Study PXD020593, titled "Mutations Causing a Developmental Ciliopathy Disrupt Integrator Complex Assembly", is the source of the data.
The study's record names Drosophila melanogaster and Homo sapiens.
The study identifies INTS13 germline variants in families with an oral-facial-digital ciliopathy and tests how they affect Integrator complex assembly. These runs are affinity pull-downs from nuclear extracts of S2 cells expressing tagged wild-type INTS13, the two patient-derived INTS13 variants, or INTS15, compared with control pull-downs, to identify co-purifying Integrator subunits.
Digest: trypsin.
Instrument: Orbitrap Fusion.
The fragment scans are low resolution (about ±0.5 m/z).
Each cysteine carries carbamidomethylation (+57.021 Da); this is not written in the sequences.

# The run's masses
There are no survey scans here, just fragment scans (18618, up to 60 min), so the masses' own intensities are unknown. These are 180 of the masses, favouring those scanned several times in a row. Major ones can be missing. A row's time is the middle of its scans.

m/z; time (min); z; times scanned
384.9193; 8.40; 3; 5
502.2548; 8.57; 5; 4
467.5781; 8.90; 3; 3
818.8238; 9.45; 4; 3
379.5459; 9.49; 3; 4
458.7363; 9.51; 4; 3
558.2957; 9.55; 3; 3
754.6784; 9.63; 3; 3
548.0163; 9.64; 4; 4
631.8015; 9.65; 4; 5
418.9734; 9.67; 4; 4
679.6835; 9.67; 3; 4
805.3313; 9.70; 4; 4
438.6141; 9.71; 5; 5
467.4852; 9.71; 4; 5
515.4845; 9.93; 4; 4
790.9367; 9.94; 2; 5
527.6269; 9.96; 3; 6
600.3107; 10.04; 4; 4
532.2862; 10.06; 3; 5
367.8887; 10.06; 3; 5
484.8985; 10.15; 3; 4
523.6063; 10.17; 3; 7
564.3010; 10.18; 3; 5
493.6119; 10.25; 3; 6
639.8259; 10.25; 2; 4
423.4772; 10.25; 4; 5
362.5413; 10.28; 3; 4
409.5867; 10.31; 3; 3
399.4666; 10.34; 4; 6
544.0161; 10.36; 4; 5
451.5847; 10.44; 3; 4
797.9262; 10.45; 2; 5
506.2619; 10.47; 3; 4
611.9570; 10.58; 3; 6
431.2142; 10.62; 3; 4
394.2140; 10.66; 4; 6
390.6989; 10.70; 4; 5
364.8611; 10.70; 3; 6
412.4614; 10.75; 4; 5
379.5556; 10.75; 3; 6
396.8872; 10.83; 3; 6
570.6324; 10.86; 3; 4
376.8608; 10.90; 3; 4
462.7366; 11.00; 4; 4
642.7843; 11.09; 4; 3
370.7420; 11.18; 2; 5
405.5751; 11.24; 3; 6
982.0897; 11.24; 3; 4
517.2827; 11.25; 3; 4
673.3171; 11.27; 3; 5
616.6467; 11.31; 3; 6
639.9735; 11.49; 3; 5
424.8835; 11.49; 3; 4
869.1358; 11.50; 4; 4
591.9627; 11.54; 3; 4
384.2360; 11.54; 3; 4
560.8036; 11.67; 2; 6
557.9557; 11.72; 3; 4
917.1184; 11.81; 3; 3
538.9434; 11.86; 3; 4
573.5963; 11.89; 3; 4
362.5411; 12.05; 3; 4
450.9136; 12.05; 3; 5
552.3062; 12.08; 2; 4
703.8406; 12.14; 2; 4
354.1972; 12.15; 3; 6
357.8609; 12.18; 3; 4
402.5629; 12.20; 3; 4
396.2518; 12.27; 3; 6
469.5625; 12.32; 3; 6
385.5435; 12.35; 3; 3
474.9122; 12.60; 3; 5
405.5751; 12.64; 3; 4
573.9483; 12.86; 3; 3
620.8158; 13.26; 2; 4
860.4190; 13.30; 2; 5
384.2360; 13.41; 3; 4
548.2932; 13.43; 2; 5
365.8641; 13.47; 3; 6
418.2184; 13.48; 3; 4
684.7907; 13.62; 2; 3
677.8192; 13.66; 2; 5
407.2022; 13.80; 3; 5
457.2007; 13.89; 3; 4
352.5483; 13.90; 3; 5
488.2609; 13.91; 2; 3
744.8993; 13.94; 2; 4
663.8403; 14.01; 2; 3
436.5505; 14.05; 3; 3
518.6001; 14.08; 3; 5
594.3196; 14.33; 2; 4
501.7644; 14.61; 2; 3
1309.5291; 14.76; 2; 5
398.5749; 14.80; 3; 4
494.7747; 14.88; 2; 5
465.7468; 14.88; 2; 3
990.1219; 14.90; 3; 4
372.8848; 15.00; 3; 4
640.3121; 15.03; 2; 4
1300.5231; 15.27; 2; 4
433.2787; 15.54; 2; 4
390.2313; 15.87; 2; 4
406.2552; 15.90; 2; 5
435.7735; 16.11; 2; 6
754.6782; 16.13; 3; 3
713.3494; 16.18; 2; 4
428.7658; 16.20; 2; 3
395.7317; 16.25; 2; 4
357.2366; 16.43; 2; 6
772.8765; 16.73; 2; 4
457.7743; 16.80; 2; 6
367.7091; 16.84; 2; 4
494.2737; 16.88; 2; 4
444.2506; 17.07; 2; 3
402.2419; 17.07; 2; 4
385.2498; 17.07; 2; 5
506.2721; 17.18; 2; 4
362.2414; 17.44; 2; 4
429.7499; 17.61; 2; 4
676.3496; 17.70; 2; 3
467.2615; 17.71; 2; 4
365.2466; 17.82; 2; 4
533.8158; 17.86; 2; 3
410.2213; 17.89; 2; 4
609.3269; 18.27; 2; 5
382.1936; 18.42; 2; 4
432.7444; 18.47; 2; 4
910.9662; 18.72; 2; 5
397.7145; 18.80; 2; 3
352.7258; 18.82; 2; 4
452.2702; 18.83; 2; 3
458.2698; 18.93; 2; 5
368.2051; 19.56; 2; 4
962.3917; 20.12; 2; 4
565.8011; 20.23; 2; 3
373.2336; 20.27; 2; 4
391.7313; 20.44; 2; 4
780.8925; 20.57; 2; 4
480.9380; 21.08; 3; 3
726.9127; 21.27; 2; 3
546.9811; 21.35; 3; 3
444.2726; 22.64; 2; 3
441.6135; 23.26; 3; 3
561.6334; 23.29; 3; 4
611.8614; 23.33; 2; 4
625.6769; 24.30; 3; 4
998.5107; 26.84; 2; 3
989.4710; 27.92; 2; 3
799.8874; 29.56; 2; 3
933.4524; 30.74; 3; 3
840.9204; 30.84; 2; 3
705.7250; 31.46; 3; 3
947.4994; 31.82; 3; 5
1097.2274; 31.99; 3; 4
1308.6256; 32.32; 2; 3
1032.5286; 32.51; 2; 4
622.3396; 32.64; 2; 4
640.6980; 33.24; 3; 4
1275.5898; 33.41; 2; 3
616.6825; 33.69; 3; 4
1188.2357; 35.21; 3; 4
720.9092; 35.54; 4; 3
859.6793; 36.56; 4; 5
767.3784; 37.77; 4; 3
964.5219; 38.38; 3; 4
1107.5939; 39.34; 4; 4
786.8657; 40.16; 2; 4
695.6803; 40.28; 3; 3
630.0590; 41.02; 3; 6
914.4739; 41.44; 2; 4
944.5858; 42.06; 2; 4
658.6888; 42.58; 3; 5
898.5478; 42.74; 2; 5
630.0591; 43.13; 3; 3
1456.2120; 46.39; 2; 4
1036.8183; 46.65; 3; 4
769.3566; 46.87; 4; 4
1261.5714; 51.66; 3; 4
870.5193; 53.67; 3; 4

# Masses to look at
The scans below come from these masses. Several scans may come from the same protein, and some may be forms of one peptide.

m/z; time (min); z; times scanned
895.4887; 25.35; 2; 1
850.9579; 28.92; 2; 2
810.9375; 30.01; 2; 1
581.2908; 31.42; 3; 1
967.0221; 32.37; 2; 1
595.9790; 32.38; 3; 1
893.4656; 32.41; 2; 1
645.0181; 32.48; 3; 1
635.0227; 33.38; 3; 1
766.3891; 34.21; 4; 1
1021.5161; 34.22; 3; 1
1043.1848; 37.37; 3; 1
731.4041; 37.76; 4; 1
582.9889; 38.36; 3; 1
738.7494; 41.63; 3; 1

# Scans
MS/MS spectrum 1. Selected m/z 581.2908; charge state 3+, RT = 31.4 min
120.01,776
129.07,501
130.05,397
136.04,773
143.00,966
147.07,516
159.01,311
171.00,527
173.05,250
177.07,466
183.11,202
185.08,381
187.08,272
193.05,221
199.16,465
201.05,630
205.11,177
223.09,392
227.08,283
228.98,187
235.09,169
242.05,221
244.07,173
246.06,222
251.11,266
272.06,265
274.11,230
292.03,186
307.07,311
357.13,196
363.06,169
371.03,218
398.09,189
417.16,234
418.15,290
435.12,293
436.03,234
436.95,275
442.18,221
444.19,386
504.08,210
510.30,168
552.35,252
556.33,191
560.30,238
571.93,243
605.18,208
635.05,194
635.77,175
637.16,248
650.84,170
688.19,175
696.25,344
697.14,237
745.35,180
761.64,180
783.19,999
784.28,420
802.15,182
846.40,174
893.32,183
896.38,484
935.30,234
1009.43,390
Annotation:
| m/z | ion |
|---|---|
| 120.01 | imm F |
| 129.07 | y1-H2O |
| 136.04 | imm Y |
| 143.00 | a2 |
| 147.07 | y1 |
| 171.00 | b2 |
| 242.05 | b3 |
| 307.07 | y2 |
| 371.03 | b4 |
| 417.16 | y3-H2O |
| 418.15 | y3-NH3 |
| 435.12 | y3 |
| 442.18 | b5 |
| 571.93 | b11-H2O^2 |
| 605.18 | b6 |
| 650.84 | y10^2 |
| 696.25 | y5 |
| 783.19 | y6 |
| 784.28 | y6 isotope |
| 846.40 | b8 |
| 896.38 | y7 |
| 1009.43 | y8 |
Peptide call: GLAEAYQLLSNFQCK 99%
Protein: Cell division cycle protein 27 homolog (Cdc27, Q9VS37)

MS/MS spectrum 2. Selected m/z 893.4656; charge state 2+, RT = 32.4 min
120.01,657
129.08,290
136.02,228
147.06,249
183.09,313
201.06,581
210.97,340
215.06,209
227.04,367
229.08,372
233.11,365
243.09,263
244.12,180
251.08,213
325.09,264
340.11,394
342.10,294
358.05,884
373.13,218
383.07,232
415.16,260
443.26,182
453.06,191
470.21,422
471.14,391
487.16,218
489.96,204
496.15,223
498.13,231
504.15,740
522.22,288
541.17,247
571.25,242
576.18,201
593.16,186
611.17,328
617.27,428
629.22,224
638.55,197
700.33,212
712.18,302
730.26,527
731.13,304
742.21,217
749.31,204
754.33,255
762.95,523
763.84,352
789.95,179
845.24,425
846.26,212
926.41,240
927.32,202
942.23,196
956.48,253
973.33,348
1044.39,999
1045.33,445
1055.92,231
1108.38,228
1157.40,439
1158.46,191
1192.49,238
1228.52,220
Annotation:
| m/z | ion |
|---|---|
| 129.08 | y1-H2O |
| 147.06 | y1 |
| 201.06 | a2 |
| 210.97 | b2-H2O |
| 229.08 | b2 |
| 340.11 | b3-H2O |
| 358.05 | b3 |
| 373.13 | y3-NH3 |
| 453.06 | b4-H2O |
| 487.16 | y8^2 or y4-NH3 |
| 504.15 | y4 |
| 541.17 | b5-NH3 |
| 611.17 | b6-H2O |
| 617.27 | y5 |
| 629.22 | b6 |
| 730.26 | y6 |
| 731.13 | y6 isotope |
| 742.21 | b7 |
| 845.24 | y7 |
| 846.26 | y7 isotope |
| 973.33 | y8 |
| 1044.39 | y9 |
| 1045.33 | y9 isotope |
| 1157.40 | y10 |
| 1158.46 | y10 isotope |
| 1228.52 | y11 |
Peptide call: EVELSALAQDLINQDK 99%
Protein: Cell division cycle protein 27 homolog (Cdc27, Q9VS37)

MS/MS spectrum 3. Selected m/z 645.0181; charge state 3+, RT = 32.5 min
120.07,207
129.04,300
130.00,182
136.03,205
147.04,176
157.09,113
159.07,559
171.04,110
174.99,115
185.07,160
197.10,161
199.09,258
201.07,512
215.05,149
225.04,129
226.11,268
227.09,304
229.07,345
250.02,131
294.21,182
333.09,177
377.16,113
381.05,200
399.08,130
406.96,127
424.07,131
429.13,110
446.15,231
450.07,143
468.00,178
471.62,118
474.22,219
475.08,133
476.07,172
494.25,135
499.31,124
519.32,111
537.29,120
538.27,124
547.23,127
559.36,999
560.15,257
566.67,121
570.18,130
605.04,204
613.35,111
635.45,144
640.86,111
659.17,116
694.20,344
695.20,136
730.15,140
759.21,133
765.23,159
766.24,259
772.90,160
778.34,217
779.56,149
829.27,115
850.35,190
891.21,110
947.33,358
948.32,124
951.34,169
Annotation:
| m/z | ion |
|---|---|
| 120.07 | imm F |
| 136.03 | imm Y |
| 147.04 | y1 |
| 201.07 | a2 |
| 229.07 | b2 |
| 294.21 | y2 |
| 381.05 | y3 |
| 474.22 | y9^2 |
| 494.25 | y4 |
| 694.20 | y6 |
| 695.20 | y6 isotope |
| 850.35 | y8 |
| 947.33 | y9 |
| 948.32 | y9 isotope |
Peptide call: DLASLYHSVPGVVTLSFK 99%
Protein: LD24482p (Dref, Q86NK7)

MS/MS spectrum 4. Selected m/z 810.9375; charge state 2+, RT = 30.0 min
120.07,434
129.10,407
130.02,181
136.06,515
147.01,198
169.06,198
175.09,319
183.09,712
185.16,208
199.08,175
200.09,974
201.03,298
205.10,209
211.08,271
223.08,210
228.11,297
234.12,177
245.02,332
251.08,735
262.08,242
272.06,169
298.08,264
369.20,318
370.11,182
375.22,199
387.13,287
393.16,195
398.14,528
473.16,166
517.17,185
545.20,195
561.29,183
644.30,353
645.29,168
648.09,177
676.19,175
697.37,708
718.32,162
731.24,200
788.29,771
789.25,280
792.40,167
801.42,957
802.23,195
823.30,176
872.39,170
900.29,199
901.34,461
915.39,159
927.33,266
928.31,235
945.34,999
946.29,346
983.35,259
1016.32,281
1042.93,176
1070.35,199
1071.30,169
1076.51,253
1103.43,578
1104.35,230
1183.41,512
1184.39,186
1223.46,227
Annotation:
| m/z | ion |
|---|---|
| 129.10 | y1-H2O |
| 136.06 | imm Y |
| 147.01 | y1 |
| 200.09 | a2 |
| 211.08 | b2-NH3 |
| 228.11 | b2 |
| 262.08 | y2 |
| 375.22 | y3 |
| 561.29 | y5 |
| 697.37 | y12^2 |
| 823.30 | y7 |
| 983.35 | y8 |
| 1183.41 | y10 |
| 1184.39 | y10 isotope |
Peptide call: NIPISLCYVSVIDK 99%
Protein: LD24482p (Dref, Q86NK7)

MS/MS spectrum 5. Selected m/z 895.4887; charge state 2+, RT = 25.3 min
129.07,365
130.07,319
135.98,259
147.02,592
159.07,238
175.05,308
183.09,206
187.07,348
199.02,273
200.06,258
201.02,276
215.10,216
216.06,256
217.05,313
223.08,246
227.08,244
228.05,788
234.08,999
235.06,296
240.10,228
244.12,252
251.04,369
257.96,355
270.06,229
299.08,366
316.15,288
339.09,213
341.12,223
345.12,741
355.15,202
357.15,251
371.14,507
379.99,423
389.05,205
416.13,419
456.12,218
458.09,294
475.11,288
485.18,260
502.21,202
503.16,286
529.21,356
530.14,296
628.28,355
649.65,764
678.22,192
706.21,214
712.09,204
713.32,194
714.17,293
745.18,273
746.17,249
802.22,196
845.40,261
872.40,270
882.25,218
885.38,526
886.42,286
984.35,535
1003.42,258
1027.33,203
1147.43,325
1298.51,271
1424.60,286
Annotation:
| m/z | ion |
|---|---|
| 129.07 | y1-H2O |
| 135.98 | imm Y |
| 147.02 | y1 |
| 228.05 | b2 |
| 299.08 | b3 |
| 345.12 | y3 |
| 416.13 | y4 |
| 529.21 | y5 |
| 628.28 | y6 |
| 885.38 | y9 |
| 984.35 | y10 |
| 1147.43 | y11 |
Peptide call: LNASEQYVSAVVLAPTK 99%
Protein: Probable ATP-dependent RNA helicase DDX56 (Ddx56, Q9VRI0)

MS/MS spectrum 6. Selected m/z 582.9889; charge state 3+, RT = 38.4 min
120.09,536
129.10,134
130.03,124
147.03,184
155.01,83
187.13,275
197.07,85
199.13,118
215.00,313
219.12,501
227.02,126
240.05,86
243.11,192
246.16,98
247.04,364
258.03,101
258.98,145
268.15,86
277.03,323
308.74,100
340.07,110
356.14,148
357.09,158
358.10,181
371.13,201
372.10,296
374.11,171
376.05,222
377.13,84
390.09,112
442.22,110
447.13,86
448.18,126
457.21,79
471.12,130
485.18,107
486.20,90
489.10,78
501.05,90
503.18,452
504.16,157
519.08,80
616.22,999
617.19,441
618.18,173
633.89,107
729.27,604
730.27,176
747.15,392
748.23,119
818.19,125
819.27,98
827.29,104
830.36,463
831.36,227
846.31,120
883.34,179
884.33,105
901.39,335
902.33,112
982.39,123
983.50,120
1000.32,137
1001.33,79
Annotation:
| m/z | ion |
|---|---|
| 120.09 | imm F |
| 147.03 | y1 |
| 219.12 | a2 |
| 246.16 | y2 |
| 247.04 | b2 |
| 308.74 | y5^2 |
| 356.14 | y3-H2O |
| 357.09 | y3-NH3 |
| 358.10 | b3-H2O |
| 374.11 | y3 |
| 376.05 | b3 |
| 471.12 | b4-H2O |
| 485.18 | y4-H2O |
| 489.10 | b4 |
| 503.18 | y4 |
| 504.16 | y4 isotope |
| 616.22 | y5 |
| 617.19 | y5 isotope |
| 729.27 | y6 |
| 730.27 | y6 isotope |
| 747.15 | b6 |
| 748.23 | b6 isotope |
| 830.36 | y7 |
| 831.36 | y7 isotope |
| 846.31 | b7 |
| 901.39 | y8 |
| 902.33 | y8 isotope |
Peptide call: VFEIEEVATLLEQVK 99%
Protein: LD24482p (Dref, Q86NK7)

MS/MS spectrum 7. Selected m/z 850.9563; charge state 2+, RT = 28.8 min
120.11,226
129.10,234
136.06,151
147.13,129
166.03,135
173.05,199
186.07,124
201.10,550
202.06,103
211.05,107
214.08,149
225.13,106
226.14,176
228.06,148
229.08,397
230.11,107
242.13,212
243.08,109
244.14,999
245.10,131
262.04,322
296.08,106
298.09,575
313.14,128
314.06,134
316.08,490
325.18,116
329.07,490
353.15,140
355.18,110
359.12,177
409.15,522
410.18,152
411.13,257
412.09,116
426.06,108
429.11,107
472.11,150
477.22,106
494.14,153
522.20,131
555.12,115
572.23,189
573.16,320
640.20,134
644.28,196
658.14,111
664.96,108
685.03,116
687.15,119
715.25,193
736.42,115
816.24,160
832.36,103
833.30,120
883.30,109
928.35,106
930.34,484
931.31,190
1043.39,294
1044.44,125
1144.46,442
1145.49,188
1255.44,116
Annotation:
| m/z | ion |
|---|---|
| 147.13 | y1 |
| 201.10 | a2 |
| 211.05 | b2-H2O |
| 229.08 | b2 |
| 244.14 | y2 |
| 298.09 | b3-H2O |
| 316.08 | b3 |
| 359.12 | y3 |
| 409.15 | y8^2 |
| 411.13 | b4-H2O |
| 429.11 | b4 |
| 472.11 | y4 |
| 522.20 | y10^2 |
| 555.12 | y5-H2O |
| 573.16 | y5 |
| 640.20 | b6-H2O |
| 644.28 | y6 |
| 658.14 | b6 |
| 715.25 | y7 |
| 816.24 | y8 |
| 930.34 | y9 |
| 931.31 | y9 isotope |
| 1043.39 | y10 |
| 1044.44 | y10 isotope |
| 1144.46 | y11 |
| 1145.49 | y11 isotope |
| 1255.44 | y12-NH3 |
Peptide call: DLSLQTLNTAATLDPK 99%
Protein: Cell division cycle protein 27 homolog (Cdc27, Q9VS37)

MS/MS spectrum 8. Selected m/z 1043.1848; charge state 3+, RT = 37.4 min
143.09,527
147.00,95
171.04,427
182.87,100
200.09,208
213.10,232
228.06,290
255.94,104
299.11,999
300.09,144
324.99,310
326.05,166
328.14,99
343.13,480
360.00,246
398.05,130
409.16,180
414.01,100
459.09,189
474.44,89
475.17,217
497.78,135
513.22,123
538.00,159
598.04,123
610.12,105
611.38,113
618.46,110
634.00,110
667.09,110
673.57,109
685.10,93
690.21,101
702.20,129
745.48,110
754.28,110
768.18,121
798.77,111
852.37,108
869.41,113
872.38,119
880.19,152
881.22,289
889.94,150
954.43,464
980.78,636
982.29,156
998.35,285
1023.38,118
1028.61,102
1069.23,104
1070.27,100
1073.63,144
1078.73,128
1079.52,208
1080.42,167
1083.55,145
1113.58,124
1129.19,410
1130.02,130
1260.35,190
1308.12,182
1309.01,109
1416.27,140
Annotation:
| m/z | ion |
|---|---|
| 143.09 | a2 |
| 147.00 | y1 |
| 171.04 | b2 |
| 299.11 | b3 |
| 398.05 | b4 |
| 409.16 | y3 |
| 513.22 | b5 |
| 538.00 | y4 |
| 610.12 | b6 |
| 667.09 | y5 |
| 768.18 | y6 |
| 872.38 | b8 or y15^2 |
| 881.22 | y7 |
| 954.43 | y16^2 or b9-NH3 |
| 980.78 | y8 or y25-H2O^3 |
| 1079.52 | y18^2 |
| 1308.12 | y22^2 |
Peptide call: AVQVDPDFVYSYTLLGHELVLTEEFDK 99%
Protein: Cell division cycle protein 27 homolog (Cdc27, Q9VS37)

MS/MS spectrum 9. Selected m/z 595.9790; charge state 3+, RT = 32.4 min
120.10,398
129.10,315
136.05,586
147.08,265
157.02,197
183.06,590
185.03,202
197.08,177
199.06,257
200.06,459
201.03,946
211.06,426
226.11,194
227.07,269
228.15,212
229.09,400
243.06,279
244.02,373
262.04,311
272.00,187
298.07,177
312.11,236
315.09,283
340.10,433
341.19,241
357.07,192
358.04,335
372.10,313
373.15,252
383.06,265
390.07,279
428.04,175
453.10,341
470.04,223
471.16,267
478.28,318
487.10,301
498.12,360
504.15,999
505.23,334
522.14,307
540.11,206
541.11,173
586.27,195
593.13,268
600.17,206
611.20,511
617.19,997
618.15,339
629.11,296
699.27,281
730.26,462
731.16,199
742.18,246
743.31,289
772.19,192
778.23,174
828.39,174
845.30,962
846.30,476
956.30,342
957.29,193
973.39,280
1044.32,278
The same neutral mass as scan 2, at another charge and at about the same time. The peaks in common include scan 2's b7, y1, y4, y5, y6, y7, y8 and y9.
Annotation:
| m/z | ion |
|---|---|
| 147.08 | y1 |
| 201.03 | a2 |
| 229.09 | b2 |
| 262.04 | y2 |
| 358.04 | b3 |
| 390.07 | y3 |
| 453.10 | b4-H2O |
| 471.16 | b4 |
| 487.10 | y8^2 |
| 504.15 | y4 |
| 505.23 | y4 isotope |
| 540.11 | b5-H2O |
| 600.17 | y5-NH3 |
| 611.20 | b6-H2O |
| 617.19 | y5 |
| 618.15 | y5 isotope |
| 629.11 | b6 |
| 699.27 | b13^2 |
| 730.26 | y6 |
| 731.16 | y6 isotope |
| 742.18 | b7 |
| 845.30 | y7 |
| 846.30 | y7 isotope |
| 973.39 | y8 |
| 1044.32 | y9 |
Peptide call: EVELSALAQDLINQDK 99%
Protein: Cell division cycle protein 27 homolog (Cdc27, Q9VS37)

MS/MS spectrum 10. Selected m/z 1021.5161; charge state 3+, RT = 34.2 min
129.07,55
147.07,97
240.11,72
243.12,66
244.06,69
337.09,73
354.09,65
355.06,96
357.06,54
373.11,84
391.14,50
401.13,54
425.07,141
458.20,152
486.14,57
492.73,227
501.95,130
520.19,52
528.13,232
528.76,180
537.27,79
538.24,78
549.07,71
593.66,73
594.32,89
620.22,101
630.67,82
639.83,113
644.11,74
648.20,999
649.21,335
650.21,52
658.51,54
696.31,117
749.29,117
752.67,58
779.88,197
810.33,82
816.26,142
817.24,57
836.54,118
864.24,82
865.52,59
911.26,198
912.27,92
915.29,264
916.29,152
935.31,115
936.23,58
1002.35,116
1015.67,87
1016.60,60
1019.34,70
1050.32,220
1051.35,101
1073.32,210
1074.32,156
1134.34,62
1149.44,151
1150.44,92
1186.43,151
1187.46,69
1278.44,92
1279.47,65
Annotation:
| m/z | ion |
|---|---|
| 147.07 | y1 |
| 244.06 | a2 |
| 373.11 | y3-H2O or b6^2 |
| 391.14 | y3 |
| 458.20 | b8^2 |
| 520.19 | y4 |
| 537.27 | b10^2 |
| 549.07 | b4 |
| 593.66 | b11^2 |
| 639.83 | y11^2 |
| 648.20 | y5 |
| 649.21 | y5 isotope |
| 696.31 | y12^2 |
| 749.29 | y6 |
| 752.67 | y13^2 |
| 779.88 | b14^2 |
| 810.33 | y14^2 |
| 816.26 | b7 |
| 817.24 | b7 isotope |
| 836.54 | b15^2 |
| 864.24 | y7 |
| 915.29 | b8 |
| 916.29 | b8 isotope |
| 935.31 | y8 |
| 936.23 | y8 isotope |
| 1002.35 | b9 |
| 1015.67 | prec-H2O^3 |
| 1050.32 | y9 |
| 1051.35 | y9 isotope |
| 1073.32 | b10 |
| 1149.44 | y10 |
| 1150.44 | y10 isotope |
| 1186.43 | b11 |
| 1187.46 | b11 isotope |
| 1278.44 | y11 |
| 1279.47 | y11 isotope |
Peptide call: RDNYVPAVSALEQDIIEVDADTKEMLK 98%
Protein: Small ribosomal subunit protein eS17 (RpS17, P17704)

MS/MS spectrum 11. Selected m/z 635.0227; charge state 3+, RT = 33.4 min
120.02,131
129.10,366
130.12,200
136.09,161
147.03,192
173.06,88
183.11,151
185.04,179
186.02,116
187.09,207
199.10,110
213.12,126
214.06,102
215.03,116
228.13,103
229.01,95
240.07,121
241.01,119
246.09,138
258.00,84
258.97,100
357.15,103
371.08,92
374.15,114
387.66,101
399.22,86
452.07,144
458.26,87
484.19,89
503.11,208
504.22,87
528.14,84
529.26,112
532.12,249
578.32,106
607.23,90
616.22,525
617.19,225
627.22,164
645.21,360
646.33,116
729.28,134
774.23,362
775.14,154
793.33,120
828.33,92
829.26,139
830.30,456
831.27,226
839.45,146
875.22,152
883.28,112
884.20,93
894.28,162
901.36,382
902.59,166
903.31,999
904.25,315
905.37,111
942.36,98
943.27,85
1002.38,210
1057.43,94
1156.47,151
Compared with scan 6, the neutral mass is about 156.10 Da heavier. The peaks in common include that scan's y1, y2, y3, y4, y5, y6, y7 and y8. Shifted by that mass: that scan's b3 to 532.12 (b4 here), b4 to 645.21 (b5 here), b6 to 903.31 (b7 here), b7 to 1002.38 (b8 here).
Annotation:
| m/z | ion |
|---|---|
| 120.02 | imm F |
| 147.03 | y1 |
| 246.09 | y2 |
| 374.15 | y3 |
| 387.66 | b6^2 |
| 452.07 | b7^2 |
| 503.11 | y4 |
| 504.22 | y4 isotope |
| 528.14 | b9-H2O^2 |
| 532.12 | b4 |
| 616.22 | y5 |
| 617.19 | y5 isotope |
| 627.22 | b5-H2O |
| 645.21 | b5 |
| 646.33 | b5 isotope |
| 729.28 | y6 |
| 774.23 | b6 |
| 775.14 | b6 isotope |
| 829.26 | b14^2 |
| 830.30 | y7 |
| 831.27 | y7 isotope |
| 901.36 | y8 |
| 903.31 | b7 |
| 904.25 | b7 isotope |
| 1002.38 | b8 |
| 1156.47 | b10-H2O |
Peptide call: RVFEIEEVATLLEQVK 99%
Protein: LD24482p (Dref, Q86NK7)

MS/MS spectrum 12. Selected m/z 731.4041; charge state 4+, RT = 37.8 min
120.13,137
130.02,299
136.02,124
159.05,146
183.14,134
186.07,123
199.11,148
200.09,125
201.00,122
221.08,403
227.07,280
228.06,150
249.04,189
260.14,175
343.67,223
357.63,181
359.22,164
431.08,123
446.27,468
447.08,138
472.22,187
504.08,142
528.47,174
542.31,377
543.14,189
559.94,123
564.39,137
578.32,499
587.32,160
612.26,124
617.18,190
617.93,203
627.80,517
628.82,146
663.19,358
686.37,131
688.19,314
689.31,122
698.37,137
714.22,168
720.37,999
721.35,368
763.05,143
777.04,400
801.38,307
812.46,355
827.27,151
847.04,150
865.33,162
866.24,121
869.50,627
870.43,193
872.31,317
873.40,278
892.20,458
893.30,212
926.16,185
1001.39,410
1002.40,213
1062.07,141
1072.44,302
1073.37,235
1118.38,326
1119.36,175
Annotation:
| m/z | ion |
|---|---|
| 136.02 | imm Y |
| 260.14 | y2 |
| 359.22 | y3 |
| 472.22 | y4 |
| 578.32 | b11^2 |
| 587.32 | y5 |
| 627.80 | b12^2 |
| 663.19 | b13^2 |
| 688.19 | y6 |
| 689.31 | y6 isotope |
| 720.37 | b14^2 |
| 777.04 | b15^2 |
| 801.38 | y7 |
| 812.46 | b16^2 |
| 869.50 | b17^2 |
| 872.31 | y8 |
| 926.16 | b18^2 or b27^3 |
| 1001.39 | y9 |
| 1002.40 | y9 isotope |
| 1072.44 | y10 |
| 1073.37 | y10 isotope |
| 1118.38 | b22^2 |
Peptide call: VIKHEEGGYAAVANIANLAEALTDIVIK 99%
Protein: LD24482p (Dref, Q86NK7)

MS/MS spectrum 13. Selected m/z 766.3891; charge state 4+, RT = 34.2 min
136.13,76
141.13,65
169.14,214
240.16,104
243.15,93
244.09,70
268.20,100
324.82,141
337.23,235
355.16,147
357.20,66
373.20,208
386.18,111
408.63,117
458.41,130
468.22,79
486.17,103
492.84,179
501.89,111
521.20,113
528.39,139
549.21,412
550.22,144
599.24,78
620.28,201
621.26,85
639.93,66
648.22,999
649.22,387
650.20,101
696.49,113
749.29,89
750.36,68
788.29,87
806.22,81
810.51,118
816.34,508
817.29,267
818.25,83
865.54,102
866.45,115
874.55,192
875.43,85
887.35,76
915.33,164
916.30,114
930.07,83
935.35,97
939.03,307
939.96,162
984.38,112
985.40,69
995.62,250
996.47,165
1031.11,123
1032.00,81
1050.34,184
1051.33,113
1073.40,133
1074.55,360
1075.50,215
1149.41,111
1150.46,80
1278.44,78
The same neutral mass as scan 10, at another charge and at about the same time. Shared peaks include scan 10's y6, y8, y9, y10, y11, y11^2, y12^2 and y14^2.
Annotation:
| m/z | ion |
|---|---|
| 136.13 | imm Y |
| 324.82 | y5^2 or b5^2 |
| 373.20 | b6^2 or y3-H2O |
| 386.18 | b3 |
| 408.63 | b7^2 |
| 458.41 | b8^2 |
| 468.22 | y8^2 |
| 501.89 | b9^2 |
| 549.21 | b4 |
| 550.22 | b4 isotope |
| 639.93 | y11^2 |
| 648.22 | y5 or b5 |
| 696.49 | y12^2 |
| 749.29 | y6 |
| 788.29 | a7 |
| 810.51 | y14^2 |
| 816.34 | b7 |
| 817.29 | b7 isotope |
| 874.55 | y15^2 |
| 915.33 | b8 |
| 916.30 | b8 isotope |
| 935.35 | y8 |
| 939.03 | y16^2 |
| 984.38 | b9-H2O |
| 995.62 | y17^2 |
| 1031.11 | y18^2 |
| 1050.34 | y9 |
| 1051.33 | y9 isotope |
| 1073.40 | b10 |
| 1074.55 | y19^2 |
| 1149.41 | y10 |
| 1278.44 | y11 |
Peptide call: RDNYVPAVSALEQDIIEVDADTKEMLK 95%
Protein: Small ribosomal subunit protein eS17 (RpS17, P17704)

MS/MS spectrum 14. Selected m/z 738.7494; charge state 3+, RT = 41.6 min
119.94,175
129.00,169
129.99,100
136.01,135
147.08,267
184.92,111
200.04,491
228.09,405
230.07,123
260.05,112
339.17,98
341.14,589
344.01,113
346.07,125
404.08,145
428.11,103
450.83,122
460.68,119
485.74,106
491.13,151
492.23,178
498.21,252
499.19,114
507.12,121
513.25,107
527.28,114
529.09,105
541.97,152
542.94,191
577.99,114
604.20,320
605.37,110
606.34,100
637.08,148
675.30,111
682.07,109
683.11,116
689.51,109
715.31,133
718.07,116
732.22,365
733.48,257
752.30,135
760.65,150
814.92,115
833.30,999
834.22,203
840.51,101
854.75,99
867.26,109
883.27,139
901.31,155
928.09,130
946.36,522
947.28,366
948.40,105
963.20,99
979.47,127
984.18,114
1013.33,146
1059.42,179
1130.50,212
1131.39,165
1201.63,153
Annotation:
| m/z | ion |
|---|---|
| 129.00 | y1-H2O |
| 147.08 | y1 |
| 200.04 | a2 |
| 228.09 | b2 or y2-H2O |
| 341.14 | b3 |
| 404.08 | y4 |
| 428.11 | b4 |
| 491.13 | y5 |
| 542.94 | b10^2 |
| 604.20 | y6 |
| 605.37 | y6 isotope |
| 715.31 | y7-NH3 |
| 732.22 | y7 |
| 833.30 | y8 |
| 834.22 | y8 isotope |
| 883.27 | b8-NH3 |
| 946.36 | y9 |
| 947.28 | y9 isotope |
| 1013.33 | b9 |
| 1059.42 | y10 |
| 1130.50 | y11 |
| 1131.39 | y11 isotope |
| 1201.63 | y12 |
Peptide call: NLISNEQTIAAIITQLSSAVK 99%
Protein: HDC10856 (HDC10856, Q4PLW3)

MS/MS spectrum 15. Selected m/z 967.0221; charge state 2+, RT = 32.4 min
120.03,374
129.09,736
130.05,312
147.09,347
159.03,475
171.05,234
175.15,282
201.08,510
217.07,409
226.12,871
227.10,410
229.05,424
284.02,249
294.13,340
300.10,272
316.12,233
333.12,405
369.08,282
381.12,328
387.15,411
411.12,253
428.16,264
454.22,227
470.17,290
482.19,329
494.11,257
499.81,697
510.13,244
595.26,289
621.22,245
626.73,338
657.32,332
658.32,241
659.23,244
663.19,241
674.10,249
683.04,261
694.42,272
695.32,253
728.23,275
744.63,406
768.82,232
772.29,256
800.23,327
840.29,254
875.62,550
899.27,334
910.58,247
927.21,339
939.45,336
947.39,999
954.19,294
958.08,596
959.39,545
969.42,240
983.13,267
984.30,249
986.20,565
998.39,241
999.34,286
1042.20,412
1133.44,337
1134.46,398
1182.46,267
Same neutral mass as scan 3, in a different charge state and at about the same time. Recurring here: that scan's b2, y1, y2, y3, y4, y6 and y9.
Annotation:
| m/z | ion |
|---|---|
| 120.03 | imm F |
| 129.09 | y1-H2O |
| 147.09 | y1 |
| 201.08 | a2 |
| 229.05 | b2 |
| 294.13 | y2 |
| 300.10 | b3 |
| 369.08 | b4-H2O |
| 381.12 | y3 |
| 387.15 | b4 |
| 482.19 | b5-H2O |
| 494.11 | y4 |
| 595.26 | y5 |
| 663.19 | b6 |
| 694.42 | y6 |
| 772.29 | a7 |
| 800.23 | b7 |
| 947.39 | y9 |
| 958.08 | prec-H2O^2 |
| 986.20 | b9 |
| 1133.44 | y11 |
Peptide call: DLASLYHSVPGVVTLSFK 99%
Protein: LD24482p (Dref, Q86NK7)

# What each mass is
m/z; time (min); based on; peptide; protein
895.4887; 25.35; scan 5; LNASEQYVSAVVLAPTK; Ddx56
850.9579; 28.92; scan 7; DLSLQTLNTAATLDPK; Cdc27
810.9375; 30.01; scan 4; NIPISLCYVSVIDK; Dref
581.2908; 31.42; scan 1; GLAEAYQLLSNFQCK; Cdc27
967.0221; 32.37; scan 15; DLASLYHSVPGVVTLSFK; Dref
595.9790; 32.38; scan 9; EVELSALAQDLINQDK; Cdc27
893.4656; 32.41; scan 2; EVELSALAQDLINQDK; Cdc27
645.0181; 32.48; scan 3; DLASLYHSVPGVVTLSFK; Dref
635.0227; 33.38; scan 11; RVFEIEEVATLLEQVK; Dref
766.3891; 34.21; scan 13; RDNYVPAVSALEQDIIEVDADTKEMLK; RpS17
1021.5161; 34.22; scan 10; RDNYVPAVSALEQDIIEVDADTKEMLK; RpS17
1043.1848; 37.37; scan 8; AVQVDPDFVYSYTLLGHELVLTEEFDK; Cdc27
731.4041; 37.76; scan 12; VIKHEEGGYAAVANIANLAEALTDIVIK; Dref
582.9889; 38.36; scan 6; VFEIEEVATLLEQVK; Dref
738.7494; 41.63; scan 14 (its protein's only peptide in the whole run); NLISNEQTIAAIITQLSSAVK; HDC10856 (Q4PLW3) (rests on one peptide)

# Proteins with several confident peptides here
- Scans 1, 2, 7, 8 and 9: 4 peptides of Cell division cycle protein 27 homolog (Cdc27, Q9VS37). These scans cover residues 545-559, 627-642, 671-697 and 764-779 of its 900 residues.
- Scans 3, 4, 6, 11, 12 and 15: 5 peptides of LD24482p (Dref, Q86NK7). These scans cover residues 208-235, 376-389, 393-408 and 660-677 of its 709 residues.